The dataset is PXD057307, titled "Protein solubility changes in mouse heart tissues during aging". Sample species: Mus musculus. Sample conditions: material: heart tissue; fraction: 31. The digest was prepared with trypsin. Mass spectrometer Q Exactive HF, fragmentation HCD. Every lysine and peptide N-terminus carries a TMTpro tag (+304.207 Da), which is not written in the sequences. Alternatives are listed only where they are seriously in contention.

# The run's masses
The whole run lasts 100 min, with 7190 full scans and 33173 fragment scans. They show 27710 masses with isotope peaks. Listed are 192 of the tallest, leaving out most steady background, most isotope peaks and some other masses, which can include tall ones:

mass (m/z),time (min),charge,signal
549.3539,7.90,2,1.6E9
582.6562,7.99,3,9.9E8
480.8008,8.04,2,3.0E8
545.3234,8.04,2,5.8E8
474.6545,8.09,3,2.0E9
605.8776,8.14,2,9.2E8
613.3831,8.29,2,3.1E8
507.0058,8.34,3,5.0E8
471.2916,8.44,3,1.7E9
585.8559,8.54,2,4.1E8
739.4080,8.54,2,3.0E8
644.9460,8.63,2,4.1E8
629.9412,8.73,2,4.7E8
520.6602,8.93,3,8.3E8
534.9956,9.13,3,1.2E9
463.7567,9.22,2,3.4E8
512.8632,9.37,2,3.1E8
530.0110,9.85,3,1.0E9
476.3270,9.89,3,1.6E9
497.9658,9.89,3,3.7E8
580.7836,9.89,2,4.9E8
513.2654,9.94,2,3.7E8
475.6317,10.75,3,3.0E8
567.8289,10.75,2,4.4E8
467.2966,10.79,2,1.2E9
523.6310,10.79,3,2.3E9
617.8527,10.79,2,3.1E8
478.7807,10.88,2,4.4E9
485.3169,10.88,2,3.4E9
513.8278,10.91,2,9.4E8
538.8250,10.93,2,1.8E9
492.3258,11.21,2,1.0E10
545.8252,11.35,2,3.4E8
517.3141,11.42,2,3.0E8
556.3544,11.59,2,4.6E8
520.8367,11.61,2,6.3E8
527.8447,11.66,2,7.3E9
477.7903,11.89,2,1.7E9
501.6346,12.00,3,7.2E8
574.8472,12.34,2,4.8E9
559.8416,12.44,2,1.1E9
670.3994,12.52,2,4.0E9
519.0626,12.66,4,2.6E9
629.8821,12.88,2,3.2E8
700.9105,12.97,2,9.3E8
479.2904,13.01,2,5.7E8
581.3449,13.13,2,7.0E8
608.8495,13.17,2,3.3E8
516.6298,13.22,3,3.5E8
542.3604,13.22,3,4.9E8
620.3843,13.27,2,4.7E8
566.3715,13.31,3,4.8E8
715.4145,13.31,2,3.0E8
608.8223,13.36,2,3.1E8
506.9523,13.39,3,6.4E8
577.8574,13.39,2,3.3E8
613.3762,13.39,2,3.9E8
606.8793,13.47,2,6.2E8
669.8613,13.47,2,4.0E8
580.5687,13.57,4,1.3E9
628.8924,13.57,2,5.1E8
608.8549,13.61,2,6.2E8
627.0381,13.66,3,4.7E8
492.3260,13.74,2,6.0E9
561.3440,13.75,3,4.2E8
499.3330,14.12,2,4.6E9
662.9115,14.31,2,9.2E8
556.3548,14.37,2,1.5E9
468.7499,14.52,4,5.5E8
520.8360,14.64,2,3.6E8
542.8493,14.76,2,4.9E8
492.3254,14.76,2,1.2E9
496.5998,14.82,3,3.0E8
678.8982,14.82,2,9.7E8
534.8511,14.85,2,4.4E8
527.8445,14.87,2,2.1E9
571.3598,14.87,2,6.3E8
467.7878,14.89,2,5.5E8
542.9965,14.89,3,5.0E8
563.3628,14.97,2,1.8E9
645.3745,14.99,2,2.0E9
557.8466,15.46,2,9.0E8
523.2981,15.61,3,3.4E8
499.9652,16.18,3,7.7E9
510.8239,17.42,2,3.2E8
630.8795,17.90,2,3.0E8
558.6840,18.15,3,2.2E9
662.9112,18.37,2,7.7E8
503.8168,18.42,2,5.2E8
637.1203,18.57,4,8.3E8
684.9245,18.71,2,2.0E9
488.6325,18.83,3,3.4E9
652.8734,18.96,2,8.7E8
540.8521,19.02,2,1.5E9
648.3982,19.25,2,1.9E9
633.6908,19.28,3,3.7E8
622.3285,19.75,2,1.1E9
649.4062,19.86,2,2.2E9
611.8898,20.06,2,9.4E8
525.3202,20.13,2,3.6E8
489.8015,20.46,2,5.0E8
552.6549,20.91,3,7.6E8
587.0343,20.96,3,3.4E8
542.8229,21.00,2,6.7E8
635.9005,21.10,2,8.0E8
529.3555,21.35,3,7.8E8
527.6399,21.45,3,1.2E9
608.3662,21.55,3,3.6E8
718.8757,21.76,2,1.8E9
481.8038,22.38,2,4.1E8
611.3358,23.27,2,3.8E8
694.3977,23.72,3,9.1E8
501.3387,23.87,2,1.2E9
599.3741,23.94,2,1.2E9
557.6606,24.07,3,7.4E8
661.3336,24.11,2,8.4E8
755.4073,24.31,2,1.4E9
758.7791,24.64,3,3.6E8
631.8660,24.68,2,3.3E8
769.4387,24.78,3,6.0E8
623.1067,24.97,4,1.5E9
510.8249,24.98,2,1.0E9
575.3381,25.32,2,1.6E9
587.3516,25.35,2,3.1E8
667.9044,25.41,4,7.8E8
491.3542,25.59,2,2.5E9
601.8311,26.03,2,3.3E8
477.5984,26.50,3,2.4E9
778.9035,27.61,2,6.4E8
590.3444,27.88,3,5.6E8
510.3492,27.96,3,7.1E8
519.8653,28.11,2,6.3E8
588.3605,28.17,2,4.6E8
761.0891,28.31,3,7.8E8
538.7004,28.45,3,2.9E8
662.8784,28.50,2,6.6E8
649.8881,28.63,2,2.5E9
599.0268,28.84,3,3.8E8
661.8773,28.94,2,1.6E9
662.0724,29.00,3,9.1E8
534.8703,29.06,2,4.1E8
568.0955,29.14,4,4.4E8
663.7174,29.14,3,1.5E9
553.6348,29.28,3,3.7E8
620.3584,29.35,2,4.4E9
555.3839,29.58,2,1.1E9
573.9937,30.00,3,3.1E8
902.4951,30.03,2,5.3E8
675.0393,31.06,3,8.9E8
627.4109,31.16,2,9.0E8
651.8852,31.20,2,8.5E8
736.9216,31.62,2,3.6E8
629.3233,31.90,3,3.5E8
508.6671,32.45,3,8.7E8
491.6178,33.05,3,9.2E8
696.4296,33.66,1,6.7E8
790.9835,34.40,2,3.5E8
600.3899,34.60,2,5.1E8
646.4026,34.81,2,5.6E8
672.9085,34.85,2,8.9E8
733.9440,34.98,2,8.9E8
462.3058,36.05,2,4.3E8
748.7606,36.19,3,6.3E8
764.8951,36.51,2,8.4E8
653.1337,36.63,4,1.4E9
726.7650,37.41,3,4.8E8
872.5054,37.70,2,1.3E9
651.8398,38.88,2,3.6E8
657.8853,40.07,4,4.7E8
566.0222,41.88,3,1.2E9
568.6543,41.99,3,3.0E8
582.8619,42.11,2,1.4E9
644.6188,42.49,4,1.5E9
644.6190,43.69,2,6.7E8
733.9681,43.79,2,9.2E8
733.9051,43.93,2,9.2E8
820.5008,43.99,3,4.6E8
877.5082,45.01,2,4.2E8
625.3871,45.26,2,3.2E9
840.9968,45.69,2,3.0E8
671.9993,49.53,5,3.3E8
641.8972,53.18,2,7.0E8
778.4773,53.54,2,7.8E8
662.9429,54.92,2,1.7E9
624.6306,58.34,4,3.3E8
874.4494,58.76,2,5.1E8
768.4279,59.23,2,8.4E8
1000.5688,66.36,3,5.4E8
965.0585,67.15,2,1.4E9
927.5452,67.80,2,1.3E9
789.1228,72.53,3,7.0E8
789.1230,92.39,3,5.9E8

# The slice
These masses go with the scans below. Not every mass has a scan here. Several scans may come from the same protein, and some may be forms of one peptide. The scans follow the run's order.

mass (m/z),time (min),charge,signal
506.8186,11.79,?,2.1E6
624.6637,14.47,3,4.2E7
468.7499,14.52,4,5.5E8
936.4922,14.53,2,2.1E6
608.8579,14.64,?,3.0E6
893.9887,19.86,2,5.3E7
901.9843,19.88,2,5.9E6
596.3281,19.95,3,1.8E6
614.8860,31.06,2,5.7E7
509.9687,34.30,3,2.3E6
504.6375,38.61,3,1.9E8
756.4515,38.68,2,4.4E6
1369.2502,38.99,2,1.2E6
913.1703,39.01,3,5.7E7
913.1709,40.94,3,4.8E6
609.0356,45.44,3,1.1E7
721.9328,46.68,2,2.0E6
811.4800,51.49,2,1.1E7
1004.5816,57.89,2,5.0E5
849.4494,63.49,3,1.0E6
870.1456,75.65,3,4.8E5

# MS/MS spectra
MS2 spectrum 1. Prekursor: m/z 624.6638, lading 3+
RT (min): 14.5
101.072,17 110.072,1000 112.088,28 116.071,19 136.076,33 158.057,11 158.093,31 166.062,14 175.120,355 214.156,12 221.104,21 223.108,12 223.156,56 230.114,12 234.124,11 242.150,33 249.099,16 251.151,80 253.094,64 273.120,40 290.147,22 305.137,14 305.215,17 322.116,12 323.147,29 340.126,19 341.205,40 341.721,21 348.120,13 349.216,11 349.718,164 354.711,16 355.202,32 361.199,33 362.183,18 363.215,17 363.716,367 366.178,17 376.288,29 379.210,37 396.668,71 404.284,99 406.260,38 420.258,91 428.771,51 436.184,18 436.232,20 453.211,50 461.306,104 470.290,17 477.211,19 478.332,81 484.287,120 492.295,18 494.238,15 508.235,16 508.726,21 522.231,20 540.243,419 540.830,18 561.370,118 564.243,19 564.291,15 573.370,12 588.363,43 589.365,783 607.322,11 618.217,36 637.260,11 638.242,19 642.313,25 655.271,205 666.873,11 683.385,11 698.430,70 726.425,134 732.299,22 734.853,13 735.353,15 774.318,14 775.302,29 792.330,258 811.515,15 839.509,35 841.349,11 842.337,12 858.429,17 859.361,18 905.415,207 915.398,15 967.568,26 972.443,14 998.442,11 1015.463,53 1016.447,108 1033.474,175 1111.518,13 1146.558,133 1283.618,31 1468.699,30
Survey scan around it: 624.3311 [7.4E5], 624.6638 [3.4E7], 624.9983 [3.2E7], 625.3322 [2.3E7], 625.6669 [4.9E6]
Fragment matches:
175.12 → y1
290.15 → y2
453.21 → y3
540.24 → y4
655.27 → y5
792.33 → y6
396.67 → y6^2
905.42 → y7
1033.47 → y8
1146.56 → y9
1283.62 → y10
642.31 → y10^2
1468.70 → y12
734.85 → y12^2
404.28 → b1
461.31 → b2
589.37 → b3
726.43 → b4
363.72 → b4^2
839.51 → b5
420.26 → b5^2
967.57 → b6
484.29 → b6^2
540.83 → b7^2
666.87 → b9^2
158.09 → y1-NH3
273.12 → y2-NH3
436.18 → y3-NH3
522.23 → y4-H2O
637.26 → y5-H2O
638.24 → y5-NH3
774.32 → y6-H2O
775.30 → y6-NH3
1015.46 → y8-H2O
1016.45 → y8-NH3
508.24 → y8-H2O^2
508.73 → y8-NH3^2
354.71 → b4-H2O^2
355.20 → b4-NH3^2
376.29 → a1
561.37 → a3
698.43 → a4
811.52 → a5
214.16 → internal LQ-CO
223.16 → internal HL-CO
242.15 → internal LQ
251.15 → internal HL
253.09 → internal HD
322.12 → internal HDS-H2O
323.15 → internal GQH
340.13 → internal HDS
366.18 → internal LHD
379.21 → internal QHL
436.23 → internal GQHL
492.30 → internal HLQL
494.24 → internal QLHD
101.07 → Imm-Q
110.07 → Imm-H
112.09 → Imm-R-NH3
136.08 → Imm-Y
305.22 → intact tag
735.35 → y12^2 isotope
Match: VGQHLQLHDSYDR
Estimated confidence: 99%

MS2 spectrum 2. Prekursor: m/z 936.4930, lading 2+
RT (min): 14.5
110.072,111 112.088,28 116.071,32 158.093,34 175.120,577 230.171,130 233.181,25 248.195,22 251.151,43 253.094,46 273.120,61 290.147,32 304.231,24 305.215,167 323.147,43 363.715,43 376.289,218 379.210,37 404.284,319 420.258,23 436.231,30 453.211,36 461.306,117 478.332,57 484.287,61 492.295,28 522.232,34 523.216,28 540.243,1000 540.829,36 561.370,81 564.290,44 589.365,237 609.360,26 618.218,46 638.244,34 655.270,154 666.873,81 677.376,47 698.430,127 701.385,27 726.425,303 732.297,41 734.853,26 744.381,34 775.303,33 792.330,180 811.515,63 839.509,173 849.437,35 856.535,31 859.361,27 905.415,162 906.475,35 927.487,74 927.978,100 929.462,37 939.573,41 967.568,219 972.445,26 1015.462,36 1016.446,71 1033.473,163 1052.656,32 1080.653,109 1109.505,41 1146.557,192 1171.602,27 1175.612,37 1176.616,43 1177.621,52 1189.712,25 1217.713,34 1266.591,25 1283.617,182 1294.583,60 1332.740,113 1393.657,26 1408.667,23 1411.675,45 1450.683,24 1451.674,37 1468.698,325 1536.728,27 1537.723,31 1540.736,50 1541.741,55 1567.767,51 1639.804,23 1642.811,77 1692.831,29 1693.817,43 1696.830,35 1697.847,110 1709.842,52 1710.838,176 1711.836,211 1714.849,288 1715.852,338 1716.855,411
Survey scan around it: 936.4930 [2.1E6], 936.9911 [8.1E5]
Same neutral mass as scan 1, at another charge and at about the same time. Recurring here: scan 1's y5, y6, y7, y8, y9, y10, y12 and y12^2.
Fragment matches:
175.12 → y1
290.15 → y2
453.21 → y3
540.24 → y4
655.27 → y5
792.33 → y6
905.42 → y7
1033.47 → y8
1146.56 → y9
1283.62 → y10
1411.68 → y11
1468.70 → y12
734.85 → y12^2
404.28 → b1
461.31 → b2
589.37 → b3
726.43 → b4
839.51 → b5
967.57 → b6
484.29 → b6^2
1080.65 → b7
540.83 → b7^2
1217.71 → b8
609.36 → b8^2
1332.74 → b9
666.87 → b9^2
849.44 → b12^2
158.09 → y1-NH3
273.12 → y2-NH3
522.23 → y4-H2O
523.22 → y4-NH3
638.24 → y5-NH3
775.30 → y6-NH3
1015.46 → y8-H2O
1016.45 → y8-NH3
1266.59 → y10-NH3
1393.66 → y11-H2O
1450.68 → y12-H2O
1451.67 → y12-NH3
701.39 → b10-H2O^2
376.29 → a1
561.37 → a3
698.43 → a4
811.52 → a5
939.57 → a6
1052.66 → a7
1189.71 → a8
927.49 → precursor-H2O^2
927.98 → precursor-NH3^2
251.15 → internal HL
253.09 → internal HD
323.15 → internal GQH
379.21 → internal QHL
436.23 → internal GQHL
492.30 → internal HLQL
110.07 → Imm-H
112.09 → Imm-R-NH3
305.22 → intact tag
Match: VGQHLQLHDSYDR
Estimated confidence: 99%

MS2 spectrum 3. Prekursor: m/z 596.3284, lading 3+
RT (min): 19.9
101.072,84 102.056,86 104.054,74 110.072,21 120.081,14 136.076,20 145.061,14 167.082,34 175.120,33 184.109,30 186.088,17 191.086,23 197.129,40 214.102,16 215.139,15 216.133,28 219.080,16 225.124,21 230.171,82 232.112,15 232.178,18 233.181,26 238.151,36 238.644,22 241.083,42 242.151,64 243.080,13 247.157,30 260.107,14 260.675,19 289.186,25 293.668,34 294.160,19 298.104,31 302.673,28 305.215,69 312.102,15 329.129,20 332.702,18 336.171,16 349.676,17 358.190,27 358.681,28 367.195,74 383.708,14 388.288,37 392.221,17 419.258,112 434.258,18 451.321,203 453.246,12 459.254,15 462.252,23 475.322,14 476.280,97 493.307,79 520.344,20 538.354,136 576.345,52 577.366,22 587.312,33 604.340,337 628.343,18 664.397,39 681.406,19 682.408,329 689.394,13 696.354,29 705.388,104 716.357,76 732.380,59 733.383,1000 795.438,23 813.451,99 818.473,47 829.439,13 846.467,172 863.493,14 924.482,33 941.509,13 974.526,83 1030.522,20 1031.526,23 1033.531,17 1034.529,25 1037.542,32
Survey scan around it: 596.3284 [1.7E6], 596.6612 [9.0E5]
Fragment matches:
451.32 → y1
538.35 → y2
682.41 → y4
813.45 → y5
941.51 → y6
419.26 → b1
476.28 → b2
604.34 → b3
733.38 → b4
846.47 → b5
974.53 → b6
520.34 → y2-H2O
260.68 → y2-H2O^2
577.37 → y3-H2O
289.19 → y3-H2O^2
664.40 → y4-H2O
332.70 → y4-H2O^2
795.44 → y5-H2O
924.48 → y6-NH3
462.25 → y6-H2O^2
459.25 → b2-NH3
587.31 → b3-NH3
716.36 → b4-NH3
829.44 → b5-NH3
576.35 → a3
705.39 → a4
818.47 → a5
145.06 → internal SG
186.09 → internal GQ
191.09 → internal MS-CO
219.08 → internal MS
232.11 → internal QM-CO
242.15 → internal IQ
260.11 → internal QM
101.07 → Imm-Q
102.06 → Imm-E
104.05 → Imm-M
305.22 → intact tag
Match: NGQEIQMSGSK
Estimated confidence: 99%

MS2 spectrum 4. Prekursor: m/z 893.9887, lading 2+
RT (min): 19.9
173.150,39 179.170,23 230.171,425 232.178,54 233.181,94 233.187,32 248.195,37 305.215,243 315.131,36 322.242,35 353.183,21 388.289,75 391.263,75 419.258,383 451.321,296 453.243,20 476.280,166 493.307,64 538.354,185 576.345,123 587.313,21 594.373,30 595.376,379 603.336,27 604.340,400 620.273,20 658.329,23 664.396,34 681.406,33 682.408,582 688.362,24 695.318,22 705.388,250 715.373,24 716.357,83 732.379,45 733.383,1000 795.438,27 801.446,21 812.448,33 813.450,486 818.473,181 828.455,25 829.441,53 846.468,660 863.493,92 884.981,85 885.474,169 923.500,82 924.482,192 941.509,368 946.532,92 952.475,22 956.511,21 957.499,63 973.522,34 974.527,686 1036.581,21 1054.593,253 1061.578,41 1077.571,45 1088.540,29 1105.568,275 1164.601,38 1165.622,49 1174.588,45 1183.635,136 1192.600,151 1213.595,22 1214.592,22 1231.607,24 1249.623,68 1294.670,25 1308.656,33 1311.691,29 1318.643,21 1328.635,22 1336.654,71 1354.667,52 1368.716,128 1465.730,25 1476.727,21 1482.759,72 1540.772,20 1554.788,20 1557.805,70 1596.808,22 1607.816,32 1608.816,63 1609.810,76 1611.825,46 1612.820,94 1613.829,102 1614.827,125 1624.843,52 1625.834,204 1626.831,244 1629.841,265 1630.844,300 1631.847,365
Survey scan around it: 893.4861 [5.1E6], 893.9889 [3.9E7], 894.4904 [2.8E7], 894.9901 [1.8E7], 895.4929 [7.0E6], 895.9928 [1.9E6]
The same neutral mass as scan 3, in a different charge state and at about the same time. The peaks in common include scan 3's b4, b5, b6, y1, y2, y4, y5 and y6.
Fragment matches:
451.32 → y1
538.35 → y2
595.38 → y3
682.41 → y4
813.45 → y5
941.51 → y6
1054.59 → y7
1183.64 → y8
1311.69 → y9
1368.72 → y10
419.26 → b1
476.28 → b2
604.34 → b3
733.38 → b4
846.47 → b5
974.53 → b6
1105.57 → b7
1192.60 → b8
1249.62 → b9
1336.65 → b10
664.40 → y4-H2O
795.44 → y5-H2O
923.50 → y6-H2O
924.48 → y6-NH3
1036.58 → y7-H2O
1165.62 → y8-H2O
1294.67 → y9-NH3
587.31 → b3-NH3
715.37 → b4-H2O
716.36 → b4-NH3
828.46 → b5-H2O
829.44 → b5-NH3
956.51 → b6-H2O
957.50 → b6-NH3
1088.54 → b7-NH3
1174.59 → b8-H2O
1231.61 → b9-H2O
1318.64 → b10-H2O
391.26 → a1
576.35 → a3
705.39 → a4
818.47 → a5
946.53 → a6
1077.57 → a7
1164.60 → a8
1308.66 → a10
884.98 → precursor-H2O^2
885.47 → precursor-NH3^2
315.13 → internal GQE
305.22 → intact tag
Match: NGQEIQMSGSK
Estimated confidence: 99%

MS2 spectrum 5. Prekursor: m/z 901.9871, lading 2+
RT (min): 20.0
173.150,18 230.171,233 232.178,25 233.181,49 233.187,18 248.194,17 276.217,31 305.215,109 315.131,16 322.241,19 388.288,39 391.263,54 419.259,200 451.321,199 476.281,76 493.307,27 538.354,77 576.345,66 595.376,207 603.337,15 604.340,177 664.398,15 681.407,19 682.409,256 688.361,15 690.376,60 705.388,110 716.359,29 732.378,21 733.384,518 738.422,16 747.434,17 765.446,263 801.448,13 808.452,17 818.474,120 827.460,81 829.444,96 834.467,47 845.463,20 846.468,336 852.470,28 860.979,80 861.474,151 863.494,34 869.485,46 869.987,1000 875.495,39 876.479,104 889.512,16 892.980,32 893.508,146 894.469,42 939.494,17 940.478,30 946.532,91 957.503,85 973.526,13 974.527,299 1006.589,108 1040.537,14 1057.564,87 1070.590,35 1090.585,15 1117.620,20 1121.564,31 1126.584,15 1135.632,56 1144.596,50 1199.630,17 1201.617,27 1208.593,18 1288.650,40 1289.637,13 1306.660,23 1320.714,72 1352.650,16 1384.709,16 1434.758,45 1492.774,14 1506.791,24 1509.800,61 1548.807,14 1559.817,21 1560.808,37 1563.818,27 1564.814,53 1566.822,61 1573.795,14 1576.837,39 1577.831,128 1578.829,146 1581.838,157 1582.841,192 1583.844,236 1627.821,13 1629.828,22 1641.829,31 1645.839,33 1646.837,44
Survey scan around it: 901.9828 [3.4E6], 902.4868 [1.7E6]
Relative to scan 3, the neutral mass is about 16.00 Da heavier. Recurring here: that scan's b2, b3, b4, b5, b6, y1, y2 and y4. Shifted by that mass: that scan's y5 to 829.44, y6 to 957.50.
Fragment matches:
451.32 → y1
538.35 → y2
595.38 → y3
682.41 → y4
829.44 → y5
957.50 → y6
1070.59 → y7
1199.63 → y8
1384.71 → y10
419.26 → b1
476.28 → b2
604.34 → b3
733.38 → b4
846.47 → b5
974.53 → b6
1121.56 → b7
1208.59 → b8
1352.65 → b10
664.40 → y4-H2O
765.45 → y5-CH4SO
893.51 → y6-CH4SO
939.49 → y6-H2O
940.48 → y6-NH3
1006.59 → y7-CH4SO
1135.63 → y8-CH4SO
1320.71 → y10-CH4SO
716.36 → b4-NH3
1057.56 → b7-CH4SO
1144.60 → b8-CH4SO
1201.62 → b9-CH4SO
1288.65 → b10-CH4SO
391.26 → a1
576.35 → a3
705.39 → a4
818.47 → a5
946.53 → a6
869.99 → precursor-CH4SO^2
892.98 → precursor-H2O^2
315.13 → internal GQE
305.22 → intact tag
Match: NGQEIQM(ox)SGSK
Estimated confidence: 99%

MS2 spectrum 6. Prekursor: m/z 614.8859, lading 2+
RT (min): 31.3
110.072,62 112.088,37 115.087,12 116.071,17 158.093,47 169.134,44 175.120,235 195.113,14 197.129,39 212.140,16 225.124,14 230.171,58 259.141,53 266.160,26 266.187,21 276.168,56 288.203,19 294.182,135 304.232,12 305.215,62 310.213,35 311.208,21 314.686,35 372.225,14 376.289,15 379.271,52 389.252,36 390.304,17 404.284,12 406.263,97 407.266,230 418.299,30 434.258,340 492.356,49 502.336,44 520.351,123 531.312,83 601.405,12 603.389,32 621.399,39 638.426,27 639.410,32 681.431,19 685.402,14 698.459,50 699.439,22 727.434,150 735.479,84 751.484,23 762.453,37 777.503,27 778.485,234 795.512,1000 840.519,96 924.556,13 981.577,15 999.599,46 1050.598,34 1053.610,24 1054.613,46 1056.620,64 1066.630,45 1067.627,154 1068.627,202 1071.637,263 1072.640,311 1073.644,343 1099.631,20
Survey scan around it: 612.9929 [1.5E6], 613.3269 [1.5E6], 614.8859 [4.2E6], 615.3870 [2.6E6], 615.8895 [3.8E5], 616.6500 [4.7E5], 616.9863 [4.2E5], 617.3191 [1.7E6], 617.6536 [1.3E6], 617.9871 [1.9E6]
Fragment matches:
175.12 → y1
276.17 → y2
389.25 → y3
502.34 → y4
601.41 → y5
698.46 → y6
795.51 → y7
434.26 → b1
531.31 → b2
727.43 → b4
840.52 → b5
158.09 → y1-NH3
259.14 → y2-NH3
372.23 → y3-NH3
681.43 → y6-NH3
777.50 → y7-H2O
778.49 → y7-NH3
406.26 → a1
699.44 → a4
169.13 → internal PV-CO
195.11 → internal PP
197.13 → internal PV
294.18 → internal PPV
310.21 → internal PVL
407.27 → internal PPVL
520.35 → internal PPVLI
621.40 → internal PPVLIT
112.09 → Imm-R-NH3
305.22 → intact tag
Match: EPPVLITR
Estimated confidence: 99%

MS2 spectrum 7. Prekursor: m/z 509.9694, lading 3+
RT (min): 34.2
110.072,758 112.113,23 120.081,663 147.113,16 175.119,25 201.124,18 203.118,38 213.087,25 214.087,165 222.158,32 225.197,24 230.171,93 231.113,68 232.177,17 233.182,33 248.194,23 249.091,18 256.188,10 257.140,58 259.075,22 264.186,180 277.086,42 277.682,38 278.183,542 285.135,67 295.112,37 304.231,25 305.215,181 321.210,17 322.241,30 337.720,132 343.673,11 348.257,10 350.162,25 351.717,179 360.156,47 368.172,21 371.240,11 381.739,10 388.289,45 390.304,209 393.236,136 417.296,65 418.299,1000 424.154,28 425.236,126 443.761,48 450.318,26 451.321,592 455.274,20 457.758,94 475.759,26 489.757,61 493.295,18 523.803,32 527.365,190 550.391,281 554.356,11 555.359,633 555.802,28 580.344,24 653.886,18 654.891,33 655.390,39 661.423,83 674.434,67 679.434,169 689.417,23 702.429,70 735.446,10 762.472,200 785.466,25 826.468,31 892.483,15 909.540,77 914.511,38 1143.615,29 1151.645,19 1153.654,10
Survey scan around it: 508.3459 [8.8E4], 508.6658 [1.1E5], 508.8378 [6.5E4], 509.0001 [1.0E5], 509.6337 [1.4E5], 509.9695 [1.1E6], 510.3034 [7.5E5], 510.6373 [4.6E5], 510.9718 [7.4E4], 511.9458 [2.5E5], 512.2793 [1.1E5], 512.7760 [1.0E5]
Fragment matches:
451.32 → y1
550.39 → y2
679.43 → y3
826.47 → y4
555.80 → y6^2
418.30 → b1
555.36 → b2
278.18 → b2^2
702.43 → b3
351.72 → b3^2
425.24 → b4^2
489.76 → b5^2
661.42 → y3-H2O
762.47 → y4-CH4SO
909.54 → y5-CH4SO
523.80 → y6-CH4SO^2
785.47 → b4-CH4SO
914.51 → b5-CH4SO
390.30 → a1
527.37 → a2
674.43 → a3
249.09 → internal M(ox)E-CO
257.14 → internal HF-CO
259.08 → internal M(ox)E-H2O
277.09 → internal M(ox)E
285.14 → internal HF
295.11 → internal FM(ox)
424.15 → internal FM(ox)E
110.07 → Imm-H
120.08 → Imm-F
305.22 → intact tag
Match: LHFM(ox)EVK
Estimated confidence: 99%

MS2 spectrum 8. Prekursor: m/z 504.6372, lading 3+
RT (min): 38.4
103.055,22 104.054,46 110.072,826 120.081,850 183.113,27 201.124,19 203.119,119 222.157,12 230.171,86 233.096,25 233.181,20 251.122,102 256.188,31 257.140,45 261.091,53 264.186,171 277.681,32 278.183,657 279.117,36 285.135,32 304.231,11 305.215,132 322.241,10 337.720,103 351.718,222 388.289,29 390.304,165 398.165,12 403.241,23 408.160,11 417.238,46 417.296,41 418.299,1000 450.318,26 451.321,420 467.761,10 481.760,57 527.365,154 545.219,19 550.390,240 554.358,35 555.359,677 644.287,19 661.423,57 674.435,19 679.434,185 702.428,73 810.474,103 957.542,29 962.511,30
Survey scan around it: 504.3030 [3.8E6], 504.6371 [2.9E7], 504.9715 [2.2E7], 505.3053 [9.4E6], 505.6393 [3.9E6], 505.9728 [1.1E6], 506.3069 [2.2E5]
Against scan 7, the neutral mass is about 16.00 Da lighter. Shared peaks include scan 7's b1, b2, b2^2, b3, b3^2, y1, y2 and y3. Shifted by that mass, divided by the ion's charge: that scan's b4^2 to 417.24, b5^2 to 481.76, y4 to 810.47.
Fragment matches:
451.32 → y1
550.39 → y2
679.43 → y3
810.47 → y4
957.54 → y5
418.30 → b1
555.36 → b2
278.18 → b2^2
702.43 → b3
351.72 → b3^2
417.24 → b4^2
962.51 → b5
481.76 → b5^2
661.42 → y3-H2O
390.30 → a1
527.37 → a2
674.44 → a3
233.10 → internal ME-CO
251.12 → internal FM-CO
257.14 → internal HF-CO
261.09 → internal ME
279.12 → internal FM
285.14 → internal HF
408.16 → internal FME
545.22 → internal HFME
104.05 → Imm-M
110.07 → Imm-H
120.08 → Imm-F
305.22 → intact tag
Match: LHFMEVK
Estimated confidence: 99%

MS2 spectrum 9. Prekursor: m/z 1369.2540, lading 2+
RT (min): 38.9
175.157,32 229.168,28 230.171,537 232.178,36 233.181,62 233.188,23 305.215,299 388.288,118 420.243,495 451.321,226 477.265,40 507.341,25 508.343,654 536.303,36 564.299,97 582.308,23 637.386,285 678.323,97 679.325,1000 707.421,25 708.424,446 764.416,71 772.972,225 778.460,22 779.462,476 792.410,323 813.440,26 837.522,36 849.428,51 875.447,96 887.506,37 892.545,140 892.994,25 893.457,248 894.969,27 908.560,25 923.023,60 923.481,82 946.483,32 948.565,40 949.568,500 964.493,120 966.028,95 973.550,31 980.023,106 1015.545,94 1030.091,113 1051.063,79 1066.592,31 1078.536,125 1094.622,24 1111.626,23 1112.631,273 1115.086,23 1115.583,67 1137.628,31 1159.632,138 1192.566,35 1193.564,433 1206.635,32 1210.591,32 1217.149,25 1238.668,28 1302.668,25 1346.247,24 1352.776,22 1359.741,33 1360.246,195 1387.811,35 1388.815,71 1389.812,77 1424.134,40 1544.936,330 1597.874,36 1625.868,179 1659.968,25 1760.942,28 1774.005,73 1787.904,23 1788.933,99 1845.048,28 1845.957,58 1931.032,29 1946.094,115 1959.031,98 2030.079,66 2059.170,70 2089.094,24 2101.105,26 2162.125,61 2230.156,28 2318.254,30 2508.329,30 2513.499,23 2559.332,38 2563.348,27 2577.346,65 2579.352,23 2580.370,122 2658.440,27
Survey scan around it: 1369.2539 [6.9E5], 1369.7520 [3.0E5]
Fragment matches:
451.32 → y1
508.34 → y2
637.39 → y3
708.42 → y4
779.46 → y5
892.55 → y6
949.57 → y7
1112.63 → y8
1544.94 → y9
772.97 → y9^2
1659.97 → y10
1774.01 → y11
887.51 → y11^2
1845.05 → y12
923.02 → y12^2
1946.09 → y13
973.55 → y13^2
2059.17 → y14
1030.09 → y14^2
2318.25 → y17
1159.63 → y17^2
420.24 → b1
477.27 → b2
564.30 → b3
679.33 → b4
792.41 → b5
893.46 → b6
964.49 → b7
1078.54 → b8
1193.56 → b9
1625.87 → b10
813.44 → b10^2
1788.93 → b11
894.97 → b11^2
1845.96 → b12
923.48 → b12^2
1959.03 → b13
980.02 → b13^2
2030.08 → b14
1015.55 → b14^2
2101.11 → b15
1051.06 → b15^2
2230.16 → b16
1115.58 → b16^2
1094.62 → y8-H2O
875.45 → b6-H2O
946.48 → b7-H2O
536.30 → a3
764.42 → a5
1597.87 → a10
1760.94 → a11
1931.03 → a13
1360.25 → precursor-H2O^2
305.22 → intact tag
Match: DGSDITANDKYGLAAEGK
Estimated confidence: 99%

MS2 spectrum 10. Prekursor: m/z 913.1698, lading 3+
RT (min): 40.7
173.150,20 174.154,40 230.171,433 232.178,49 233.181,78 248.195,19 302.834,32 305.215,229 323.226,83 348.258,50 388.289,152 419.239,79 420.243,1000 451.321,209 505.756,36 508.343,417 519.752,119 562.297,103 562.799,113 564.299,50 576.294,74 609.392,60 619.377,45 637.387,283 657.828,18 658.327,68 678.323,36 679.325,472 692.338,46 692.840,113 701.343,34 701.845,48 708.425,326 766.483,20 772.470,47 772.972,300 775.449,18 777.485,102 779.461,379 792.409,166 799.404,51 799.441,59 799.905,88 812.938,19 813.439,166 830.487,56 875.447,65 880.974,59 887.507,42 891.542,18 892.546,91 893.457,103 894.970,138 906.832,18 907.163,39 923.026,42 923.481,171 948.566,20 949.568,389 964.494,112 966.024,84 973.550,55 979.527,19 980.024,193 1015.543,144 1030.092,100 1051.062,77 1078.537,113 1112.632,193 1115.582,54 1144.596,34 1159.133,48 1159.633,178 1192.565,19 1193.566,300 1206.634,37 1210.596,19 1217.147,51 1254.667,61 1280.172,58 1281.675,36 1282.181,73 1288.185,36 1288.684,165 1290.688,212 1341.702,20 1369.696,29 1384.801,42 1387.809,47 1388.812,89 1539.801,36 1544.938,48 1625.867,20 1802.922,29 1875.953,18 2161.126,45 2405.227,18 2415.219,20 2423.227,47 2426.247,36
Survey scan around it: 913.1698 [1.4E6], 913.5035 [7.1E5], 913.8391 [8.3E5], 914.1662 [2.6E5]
Same neutral mass as scan 9, at another charge, but 2 min later. The peaks in common include that scan's y8, y9, y9^2, y11^2, y12^2, y13^2, y14^2 and y17^2.
Fragment matches:
451.32 → y1
508.34 → y2
637.39 → y3
708.43 → y4
779.46 → y5
892.55 → y6
949.57 → y7
1112.63 → y8
1544.94 → y9
772.97 → y9^2
830.49 → y10^2
887.51 → y11^2
923.03 → y12^2
973.55 → y13^2
1030.09 → y14^2
1159.63 → y17^2
420.24 → b1
564.30 → b3
679.33 → b4
792.41 → b5
893.46 → b6
964.49 → b7
1078.54 → b8
1193.57 → b9
1625.87 → b10
813.44 → b10^2
894.97 → b11^2
923.48 → b12^2
980.02 → b13^2
1015.54 → b14^2
1051.06 → b15^2
1115.58 → b16^2
619.38 → y3-H2O
875.45 → b6-H2O
907.16 → precursor-H2O^3
766.48 → internal KYGL
305.22 → intact tag
Match: DGSDITANDKYGLAAEGK
Estimated confidence: 99%

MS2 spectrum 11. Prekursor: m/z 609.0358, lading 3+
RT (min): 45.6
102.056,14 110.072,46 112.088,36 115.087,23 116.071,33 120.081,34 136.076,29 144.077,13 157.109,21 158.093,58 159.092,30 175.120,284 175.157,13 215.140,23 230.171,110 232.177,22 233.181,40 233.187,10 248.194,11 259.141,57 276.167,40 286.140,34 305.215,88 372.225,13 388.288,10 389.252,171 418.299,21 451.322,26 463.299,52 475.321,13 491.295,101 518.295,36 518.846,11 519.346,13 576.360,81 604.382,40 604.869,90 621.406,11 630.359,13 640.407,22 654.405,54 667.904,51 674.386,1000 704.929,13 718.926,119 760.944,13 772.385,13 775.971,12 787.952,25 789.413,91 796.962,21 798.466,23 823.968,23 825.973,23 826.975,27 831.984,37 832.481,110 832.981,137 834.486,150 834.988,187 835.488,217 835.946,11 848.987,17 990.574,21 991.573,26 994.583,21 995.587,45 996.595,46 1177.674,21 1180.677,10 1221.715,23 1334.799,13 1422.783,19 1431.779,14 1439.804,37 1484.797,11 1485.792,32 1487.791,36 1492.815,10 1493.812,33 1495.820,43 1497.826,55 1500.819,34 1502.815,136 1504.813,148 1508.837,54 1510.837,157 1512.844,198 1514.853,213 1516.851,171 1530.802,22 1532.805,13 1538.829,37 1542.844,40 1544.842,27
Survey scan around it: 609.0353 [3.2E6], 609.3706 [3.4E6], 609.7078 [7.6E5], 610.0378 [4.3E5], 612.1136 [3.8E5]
Fragment matches:
175.12 → y1
276.17 → y2
389.25 → y3
518.30 → y4
674.39 → y6
789.41 → y7
1221.72 → y8
1334.80 → y9
667.90 → y9^2
491.30 → b1
604.38 → b2
518.85 → b3^2
576.36 → b4^2
604.87 → b5^2
654.41 → b6^2
718.93 → b7^2
157.11 → y1-H2O
158.09 → y1-NH3
259.14 → y2-NH3
372.23 → y3-NH3
772.39 → y7-NH3
463.30 → a1
215.14 → internal LT
286.14 → internal GVE
102.06 → Imm-E
112.09 → Imm-R-NH3
159.09 → Imm-W
305.22 → intact tag
519.35 → b3^2 isotope
Match: WLKDGVELTR
Estimated confidence: 99%

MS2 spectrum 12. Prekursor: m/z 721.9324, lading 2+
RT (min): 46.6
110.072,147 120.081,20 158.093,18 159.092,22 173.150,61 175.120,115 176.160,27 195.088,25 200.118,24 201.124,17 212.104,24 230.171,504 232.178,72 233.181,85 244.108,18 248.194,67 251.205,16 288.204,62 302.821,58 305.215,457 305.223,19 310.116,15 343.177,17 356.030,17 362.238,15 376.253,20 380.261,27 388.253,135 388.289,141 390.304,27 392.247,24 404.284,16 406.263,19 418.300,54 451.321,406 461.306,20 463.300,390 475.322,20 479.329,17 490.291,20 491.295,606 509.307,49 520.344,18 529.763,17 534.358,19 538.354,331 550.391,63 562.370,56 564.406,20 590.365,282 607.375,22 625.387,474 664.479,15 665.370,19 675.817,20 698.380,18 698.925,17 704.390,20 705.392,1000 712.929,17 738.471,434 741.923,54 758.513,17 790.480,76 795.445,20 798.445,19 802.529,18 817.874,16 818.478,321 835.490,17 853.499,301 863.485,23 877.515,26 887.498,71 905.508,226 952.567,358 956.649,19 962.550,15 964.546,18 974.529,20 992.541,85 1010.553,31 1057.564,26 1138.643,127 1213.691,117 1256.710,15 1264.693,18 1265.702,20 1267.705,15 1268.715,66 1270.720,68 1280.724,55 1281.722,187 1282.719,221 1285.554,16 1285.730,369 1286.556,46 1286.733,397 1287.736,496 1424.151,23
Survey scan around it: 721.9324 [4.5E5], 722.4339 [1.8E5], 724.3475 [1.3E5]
Fragment matches:
451.32 → y1
538.35 → y2
625.39 → y3
738.47 → y4
853.50 → y5
952.57 → y6
491.30 → b1
590.37 → b2
705.39 → b3
818.48 → b4
905.51 → b5
992.54 → b6
520.34 → y2-H2O
607.38 → y3-H2O
835.49 → y5-H2O
887.50 → b5-H2O
974.53 → b6-H2O
463.30 → a1
562.37 → a2
790.48 → a4
877.52 → a5
964.55 → a6
712.93 → precursor-H2O^2
201.12 → internal LS
159.09 → Imm-W
305.22 → intact tag
Match: WVDLSSK
Estimated confidence: 99%

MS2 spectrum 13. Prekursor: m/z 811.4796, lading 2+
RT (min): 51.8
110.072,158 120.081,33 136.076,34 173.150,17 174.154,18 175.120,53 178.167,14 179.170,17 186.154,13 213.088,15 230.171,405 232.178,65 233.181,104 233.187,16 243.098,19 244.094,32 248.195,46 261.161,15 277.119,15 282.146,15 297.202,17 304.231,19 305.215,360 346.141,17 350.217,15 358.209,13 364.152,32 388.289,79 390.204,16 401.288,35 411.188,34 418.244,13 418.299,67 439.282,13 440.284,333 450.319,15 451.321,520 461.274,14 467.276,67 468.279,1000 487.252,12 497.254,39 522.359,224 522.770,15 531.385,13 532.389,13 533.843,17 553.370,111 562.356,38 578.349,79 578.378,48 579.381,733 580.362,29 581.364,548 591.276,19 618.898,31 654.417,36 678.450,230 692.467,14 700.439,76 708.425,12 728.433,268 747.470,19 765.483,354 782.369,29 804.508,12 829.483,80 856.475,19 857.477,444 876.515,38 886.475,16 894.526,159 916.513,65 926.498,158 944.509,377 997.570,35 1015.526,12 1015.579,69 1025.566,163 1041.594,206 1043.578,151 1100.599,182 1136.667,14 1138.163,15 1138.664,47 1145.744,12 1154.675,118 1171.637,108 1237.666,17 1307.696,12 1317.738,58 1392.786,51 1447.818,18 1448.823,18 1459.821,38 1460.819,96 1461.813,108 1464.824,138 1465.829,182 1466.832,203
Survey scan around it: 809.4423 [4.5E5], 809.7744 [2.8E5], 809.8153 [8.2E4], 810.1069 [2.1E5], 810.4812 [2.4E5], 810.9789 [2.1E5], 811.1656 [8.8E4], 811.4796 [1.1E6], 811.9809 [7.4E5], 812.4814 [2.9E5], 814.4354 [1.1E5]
Fragment matches:
451.32 → y1
522.36 → y2
579.38 → y3
678.45 → y4
765.48 → y5
894.53 → y6
1041.59 → y7
1154.68 → y8
468.28 → b1
581.36 → b2
728.43 → b3
857.48 → b4
944.51 → b5
1043.58 → b6
1100.60 → b7
1171.64 → b8
562.36 → y3-NH3
747.47 → y5-H2O
876.52 → y6-H2O
1136.67 → y8-H2O
926.50 → b5-H2O
1025.57 → b6-H2O
440.28 → a1
553.37 → a2
700.44 → a3
829.48 → a4
916.51 → a5
1015.58 → a6
261.16 → internal IF
277.12 → internal FE
346.14 → internal FES-H2O
364.15 → internal FES
390.20 → internal IFE
120.08 → Imm-F
136.08 → Imm-Y
305.22 → intact tag
Match: YIFESVGAK
Estimated confidence: 99%

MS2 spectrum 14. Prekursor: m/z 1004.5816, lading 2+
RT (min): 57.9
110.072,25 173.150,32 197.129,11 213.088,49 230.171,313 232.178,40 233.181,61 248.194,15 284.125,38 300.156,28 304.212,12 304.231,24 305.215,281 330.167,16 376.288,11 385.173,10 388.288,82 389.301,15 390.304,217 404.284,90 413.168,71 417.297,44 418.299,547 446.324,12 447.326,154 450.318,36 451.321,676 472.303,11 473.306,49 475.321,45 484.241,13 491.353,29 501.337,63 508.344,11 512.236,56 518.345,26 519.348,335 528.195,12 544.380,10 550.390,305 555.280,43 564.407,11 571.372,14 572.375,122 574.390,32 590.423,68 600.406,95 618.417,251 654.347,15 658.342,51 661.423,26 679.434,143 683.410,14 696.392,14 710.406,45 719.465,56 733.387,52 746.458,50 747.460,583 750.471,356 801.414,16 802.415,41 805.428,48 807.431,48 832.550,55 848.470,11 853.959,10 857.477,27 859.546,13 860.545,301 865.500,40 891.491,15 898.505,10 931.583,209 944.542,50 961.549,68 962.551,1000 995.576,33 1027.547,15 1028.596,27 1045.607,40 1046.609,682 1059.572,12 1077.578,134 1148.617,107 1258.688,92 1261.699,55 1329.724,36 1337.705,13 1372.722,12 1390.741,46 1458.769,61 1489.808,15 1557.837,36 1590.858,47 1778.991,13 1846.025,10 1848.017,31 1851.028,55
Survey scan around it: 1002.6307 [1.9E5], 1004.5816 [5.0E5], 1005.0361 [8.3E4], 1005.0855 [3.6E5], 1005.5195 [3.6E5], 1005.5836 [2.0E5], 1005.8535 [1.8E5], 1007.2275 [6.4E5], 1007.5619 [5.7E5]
Fragment matches:
451.32 → y1
550.39 → y2
679.43 → y3
750.47 → y4
865.50 → y5
962.55 → y6
1077.58 → y7
1148.62 → y8
1261.70 → y9
1390.74 → y10
1489.81 → y11
1590.86 → y12
418.30 → b1
519.35 → b2
618.42 → b3
747.46 → b4
860.55 → b5
931.58 → b6
1046.61 → b7
1258.69 → b9
1329.72 → b10
1458.77 → b11
1557.84 → b12
661.42 → y3-H2O
848.47 → y5-NH3
944.54 → y6-H2O
1059.57 → y7-H2O
1372.72 → y10-H2O
501.34 → b2-H2O
600.41 → b3-H2O
1028.60 → b7-H2O
390.30 → a1
491.35 → a2
590.42 → a3
719.47 → a4
832.55 → a5
995.58 → precursor-H2O^2
213.09 → internal DP
284.13 → internal ADP
300.16 → internal LAD
330.17 → internal TVE
413.17 → internal PDAE
512.24 → internal PDAEV
305.22 → intact tag
Match: LTVELADPDAEVK
Estimated confidence: 99%

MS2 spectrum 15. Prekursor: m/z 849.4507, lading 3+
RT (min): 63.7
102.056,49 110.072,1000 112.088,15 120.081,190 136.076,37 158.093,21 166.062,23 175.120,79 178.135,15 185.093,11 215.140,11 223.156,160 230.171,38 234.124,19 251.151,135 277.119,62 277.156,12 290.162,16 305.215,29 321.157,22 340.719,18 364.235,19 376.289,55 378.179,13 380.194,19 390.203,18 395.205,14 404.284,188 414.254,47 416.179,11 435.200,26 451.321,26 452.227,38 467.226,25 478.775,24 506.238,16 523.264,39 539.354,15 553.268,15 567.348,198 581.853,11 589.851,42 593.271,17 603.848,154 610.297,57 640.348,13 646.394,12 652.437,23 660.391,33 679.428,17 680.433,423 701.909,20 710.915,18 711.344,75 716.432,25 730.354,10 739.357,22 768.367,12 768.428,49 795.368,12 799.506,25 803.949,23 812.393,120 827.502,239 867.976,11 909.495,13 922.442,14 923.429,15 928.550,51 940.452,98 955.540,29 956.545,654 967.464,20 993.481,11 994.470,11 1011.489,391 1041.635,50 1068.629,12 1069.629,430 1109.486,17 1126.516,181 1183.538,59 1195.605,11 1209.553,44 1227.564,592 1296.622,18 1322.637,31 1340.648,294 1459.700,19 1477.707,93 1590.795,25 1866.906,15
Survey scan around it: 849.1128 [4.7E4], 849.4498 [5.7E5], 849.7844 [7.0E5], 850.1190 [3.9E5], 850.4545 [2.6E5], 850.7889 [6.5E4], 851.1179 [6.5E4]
Fragment matches:
175.12 → y1
395.21 → y3
452.23 → y4
523.26 → y5
610.30 → y6
711.34 → y7
812.39 → y8
940.45 → y9
1011.49 → y10
1126.52 → y11
1227.56 → y12
1340.65 → y13
1477.71 → y14
739.36 → y14^2
1590.80 → y15
1866.91 → y17
404.28 → b1
567.35 → b2
680.43 → b3
827.50 → b4
956.55 → b5
1069.63 → b6
603.85 → b7^2
660.39 → b8^2
710.92 → b9^2
768.43 → b10^2
803.95 → b11^2
867.98 → b12^2
158.09 → y1-NH3
321.16 → y2-NH3
378.18 → y3-NH3
435.20 → y4-NH3
593.27 → y6-NH3
795.37 → y8-NH3
922.44 → y9-H2O
923.43 → y9-NH3
993.48 → y10-H2O
994.47 → y10-NH3
1109.49 → y11-NH3
1209.55 → y12-H2O
1322.64 → y13-H2O
1459.70 → y14-H2O
730.35 → y14-H2O^2
701.91 → b9-H2O^2
909.50 → b13-H2O^2
376.29 → a1
539.35 → a2
652.44 → a3
799.51 → a4
928.55 → a5
1041.64 → a6
215.14 → internal IT
223.16 → internal LH-CO
251.15 → internal LH
277.12 → internal FE
277.16 → internal YL
364.24 → internal LHI
380.19 → internal ELH
390.20 → internal LFE
416.18 → internal TDAQ
467.23 → internal HITD
553.27 → internal YLFE
102.06 → Imm-E
110.07 → Imm-H
112.09 → Imm-R-NH3
120.08 → Imm-F
136.08 → Imm-Y
305.22 → intact tag
Match: VYLFELHITDAQTTSAGGYR
Estimated confidence: 99%

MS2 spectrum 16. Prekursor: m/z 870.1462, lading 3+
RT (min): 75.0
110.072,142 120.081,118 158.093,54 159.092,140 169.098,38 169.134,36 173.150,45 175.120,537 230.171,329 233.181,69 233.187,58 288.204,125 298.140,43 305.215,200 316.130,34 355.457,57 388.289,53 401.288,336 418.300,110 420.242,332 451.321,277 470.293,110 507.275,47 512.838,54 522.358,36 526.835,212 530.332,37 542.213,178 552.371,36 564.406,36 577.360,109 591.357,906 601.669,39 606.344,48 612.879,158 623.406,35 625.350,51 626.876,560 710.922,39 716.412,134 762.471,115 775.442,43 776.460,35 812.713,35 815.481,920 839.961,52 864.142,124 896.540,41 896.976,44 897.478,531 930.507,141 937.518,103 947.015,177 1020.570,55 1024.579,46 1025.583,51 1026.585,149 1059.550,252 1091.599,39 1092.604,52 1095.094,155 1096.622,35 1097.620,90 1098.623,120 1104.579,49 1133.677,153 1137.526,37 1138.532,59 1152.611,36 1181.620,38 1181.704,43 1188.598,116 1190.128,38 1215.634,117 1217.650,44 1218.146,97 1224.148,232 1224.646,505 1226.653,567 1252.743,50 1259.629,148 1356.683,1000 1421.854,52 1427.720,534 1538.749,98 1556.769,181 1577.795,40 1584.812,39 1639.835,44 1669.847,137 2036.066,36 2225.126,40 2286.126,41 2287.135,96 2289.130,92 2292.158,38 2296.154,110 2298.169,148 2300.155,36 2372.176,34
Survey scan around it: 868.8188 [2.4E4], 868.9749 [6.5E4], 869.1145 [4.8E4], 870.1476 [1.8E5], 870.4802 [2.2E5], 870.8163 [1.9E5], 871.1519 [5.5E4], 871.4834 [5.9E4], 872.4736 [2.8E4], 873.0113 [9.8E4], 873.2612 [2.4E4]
Fragment matches:
175.12 → y1
288.20 → y2
401.29 → y3
530.33 → y4
716.41 → y5
815.48 → y6
930.51 → y7
1059.55 → y8
1188.60 → y9
1259.63 → y10
1356.68 → y11
1427.72 → y12
1556.77 → y13
1669.85 → y14
1095.09 → y16^2
420.24 → b1
507.28 → b2
470.29 → b3^2
526.84 → b4^2
1181.70 → b5
591.36 → b5^2
1252.74 → b6
626.88 → b6^2
710.92 → b8^2
775.44 → b9^2
839.96 → b10^2
897.48 → b11^2
947.02 → b12^2
1104.58 → b14^2
1217.65 → b16^2
158.09 → y1-NH3
1538.75 → y13-H2O
1152.61 → b15-NH3^2
864.14 → precursor-H2O^3
169.10 → internal AP
298.14 → internal EAP
316.13 → internal WE
542.21 → internal PAEED
762.47 → internal SKLE
159.09 → Imm-W
305.22 → intact tag
1218.15 → b16^2 isotope
Match: DSKLEAPAEEDVWEILR
Estimated confidence: 99%

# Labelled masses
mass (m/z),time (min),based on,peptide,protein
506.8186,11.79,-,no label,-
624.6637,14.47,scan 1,VGQHLQLHDSYDR,Mybpc3
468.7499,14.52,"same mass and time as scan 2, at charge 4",VGQHLQLHDSYDR,Mybpc3
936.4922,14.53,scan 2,VGQHLQLHDSYDR,Mybpc3
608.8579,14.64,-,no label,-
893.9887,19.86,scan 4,NGQEIQMSGSK,Mybpc3
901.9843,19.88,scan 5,NGQEIQM(ox)SGSK,Mybpc3
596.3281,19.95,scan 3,NGQEIQMSGSK,Mybpc3
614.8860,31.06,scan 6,EPPVLITR,Mybpc3
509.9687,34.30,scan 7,LHFM(ox)EVK,Mybpc3
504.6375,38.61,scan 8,LHFMEVK,Mybpc3
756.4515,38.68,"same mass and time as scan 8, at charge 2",LHFMEVK,Mybpc3
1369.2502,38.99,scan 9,DGSDITANDKYGLAAEGK,Mybpc3
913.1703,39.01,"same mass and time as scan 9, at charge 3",DGSDITANDKYGLAAEGK,Mybpc3
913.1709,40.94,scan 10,DGSDITANDKYGLAAEGK,Mybpc3
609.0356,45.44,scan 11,WLKDGVELTR,Mybpc3
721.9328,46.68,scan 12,WVDLSSK,Mybpc3
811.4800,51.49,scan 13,YIFESVGAK,Mybpc3
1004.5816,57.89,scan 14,LTVELADPDAEVK,Mybpc3
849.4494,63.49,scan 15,VYLFELHITDAQTTSAGGYR,Mybpc3
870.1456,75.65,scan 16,DSKLEAPAEEDVWEILR,Mybpc3

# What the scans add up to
- Scans 1, 2, 3, 4, 5, 6, 7, 8, 9, 10, 11, 12, 13, 14, 15 and 16: 11 peptides of Myosin-binding protein C, cardiac-type (Mybpc3, O70468). These scans cover residues 45-62, 194-213, 217-236, 306-322, 379-391, 395-414, 447-454, 482-491 and 625-631 of its 1270 residues.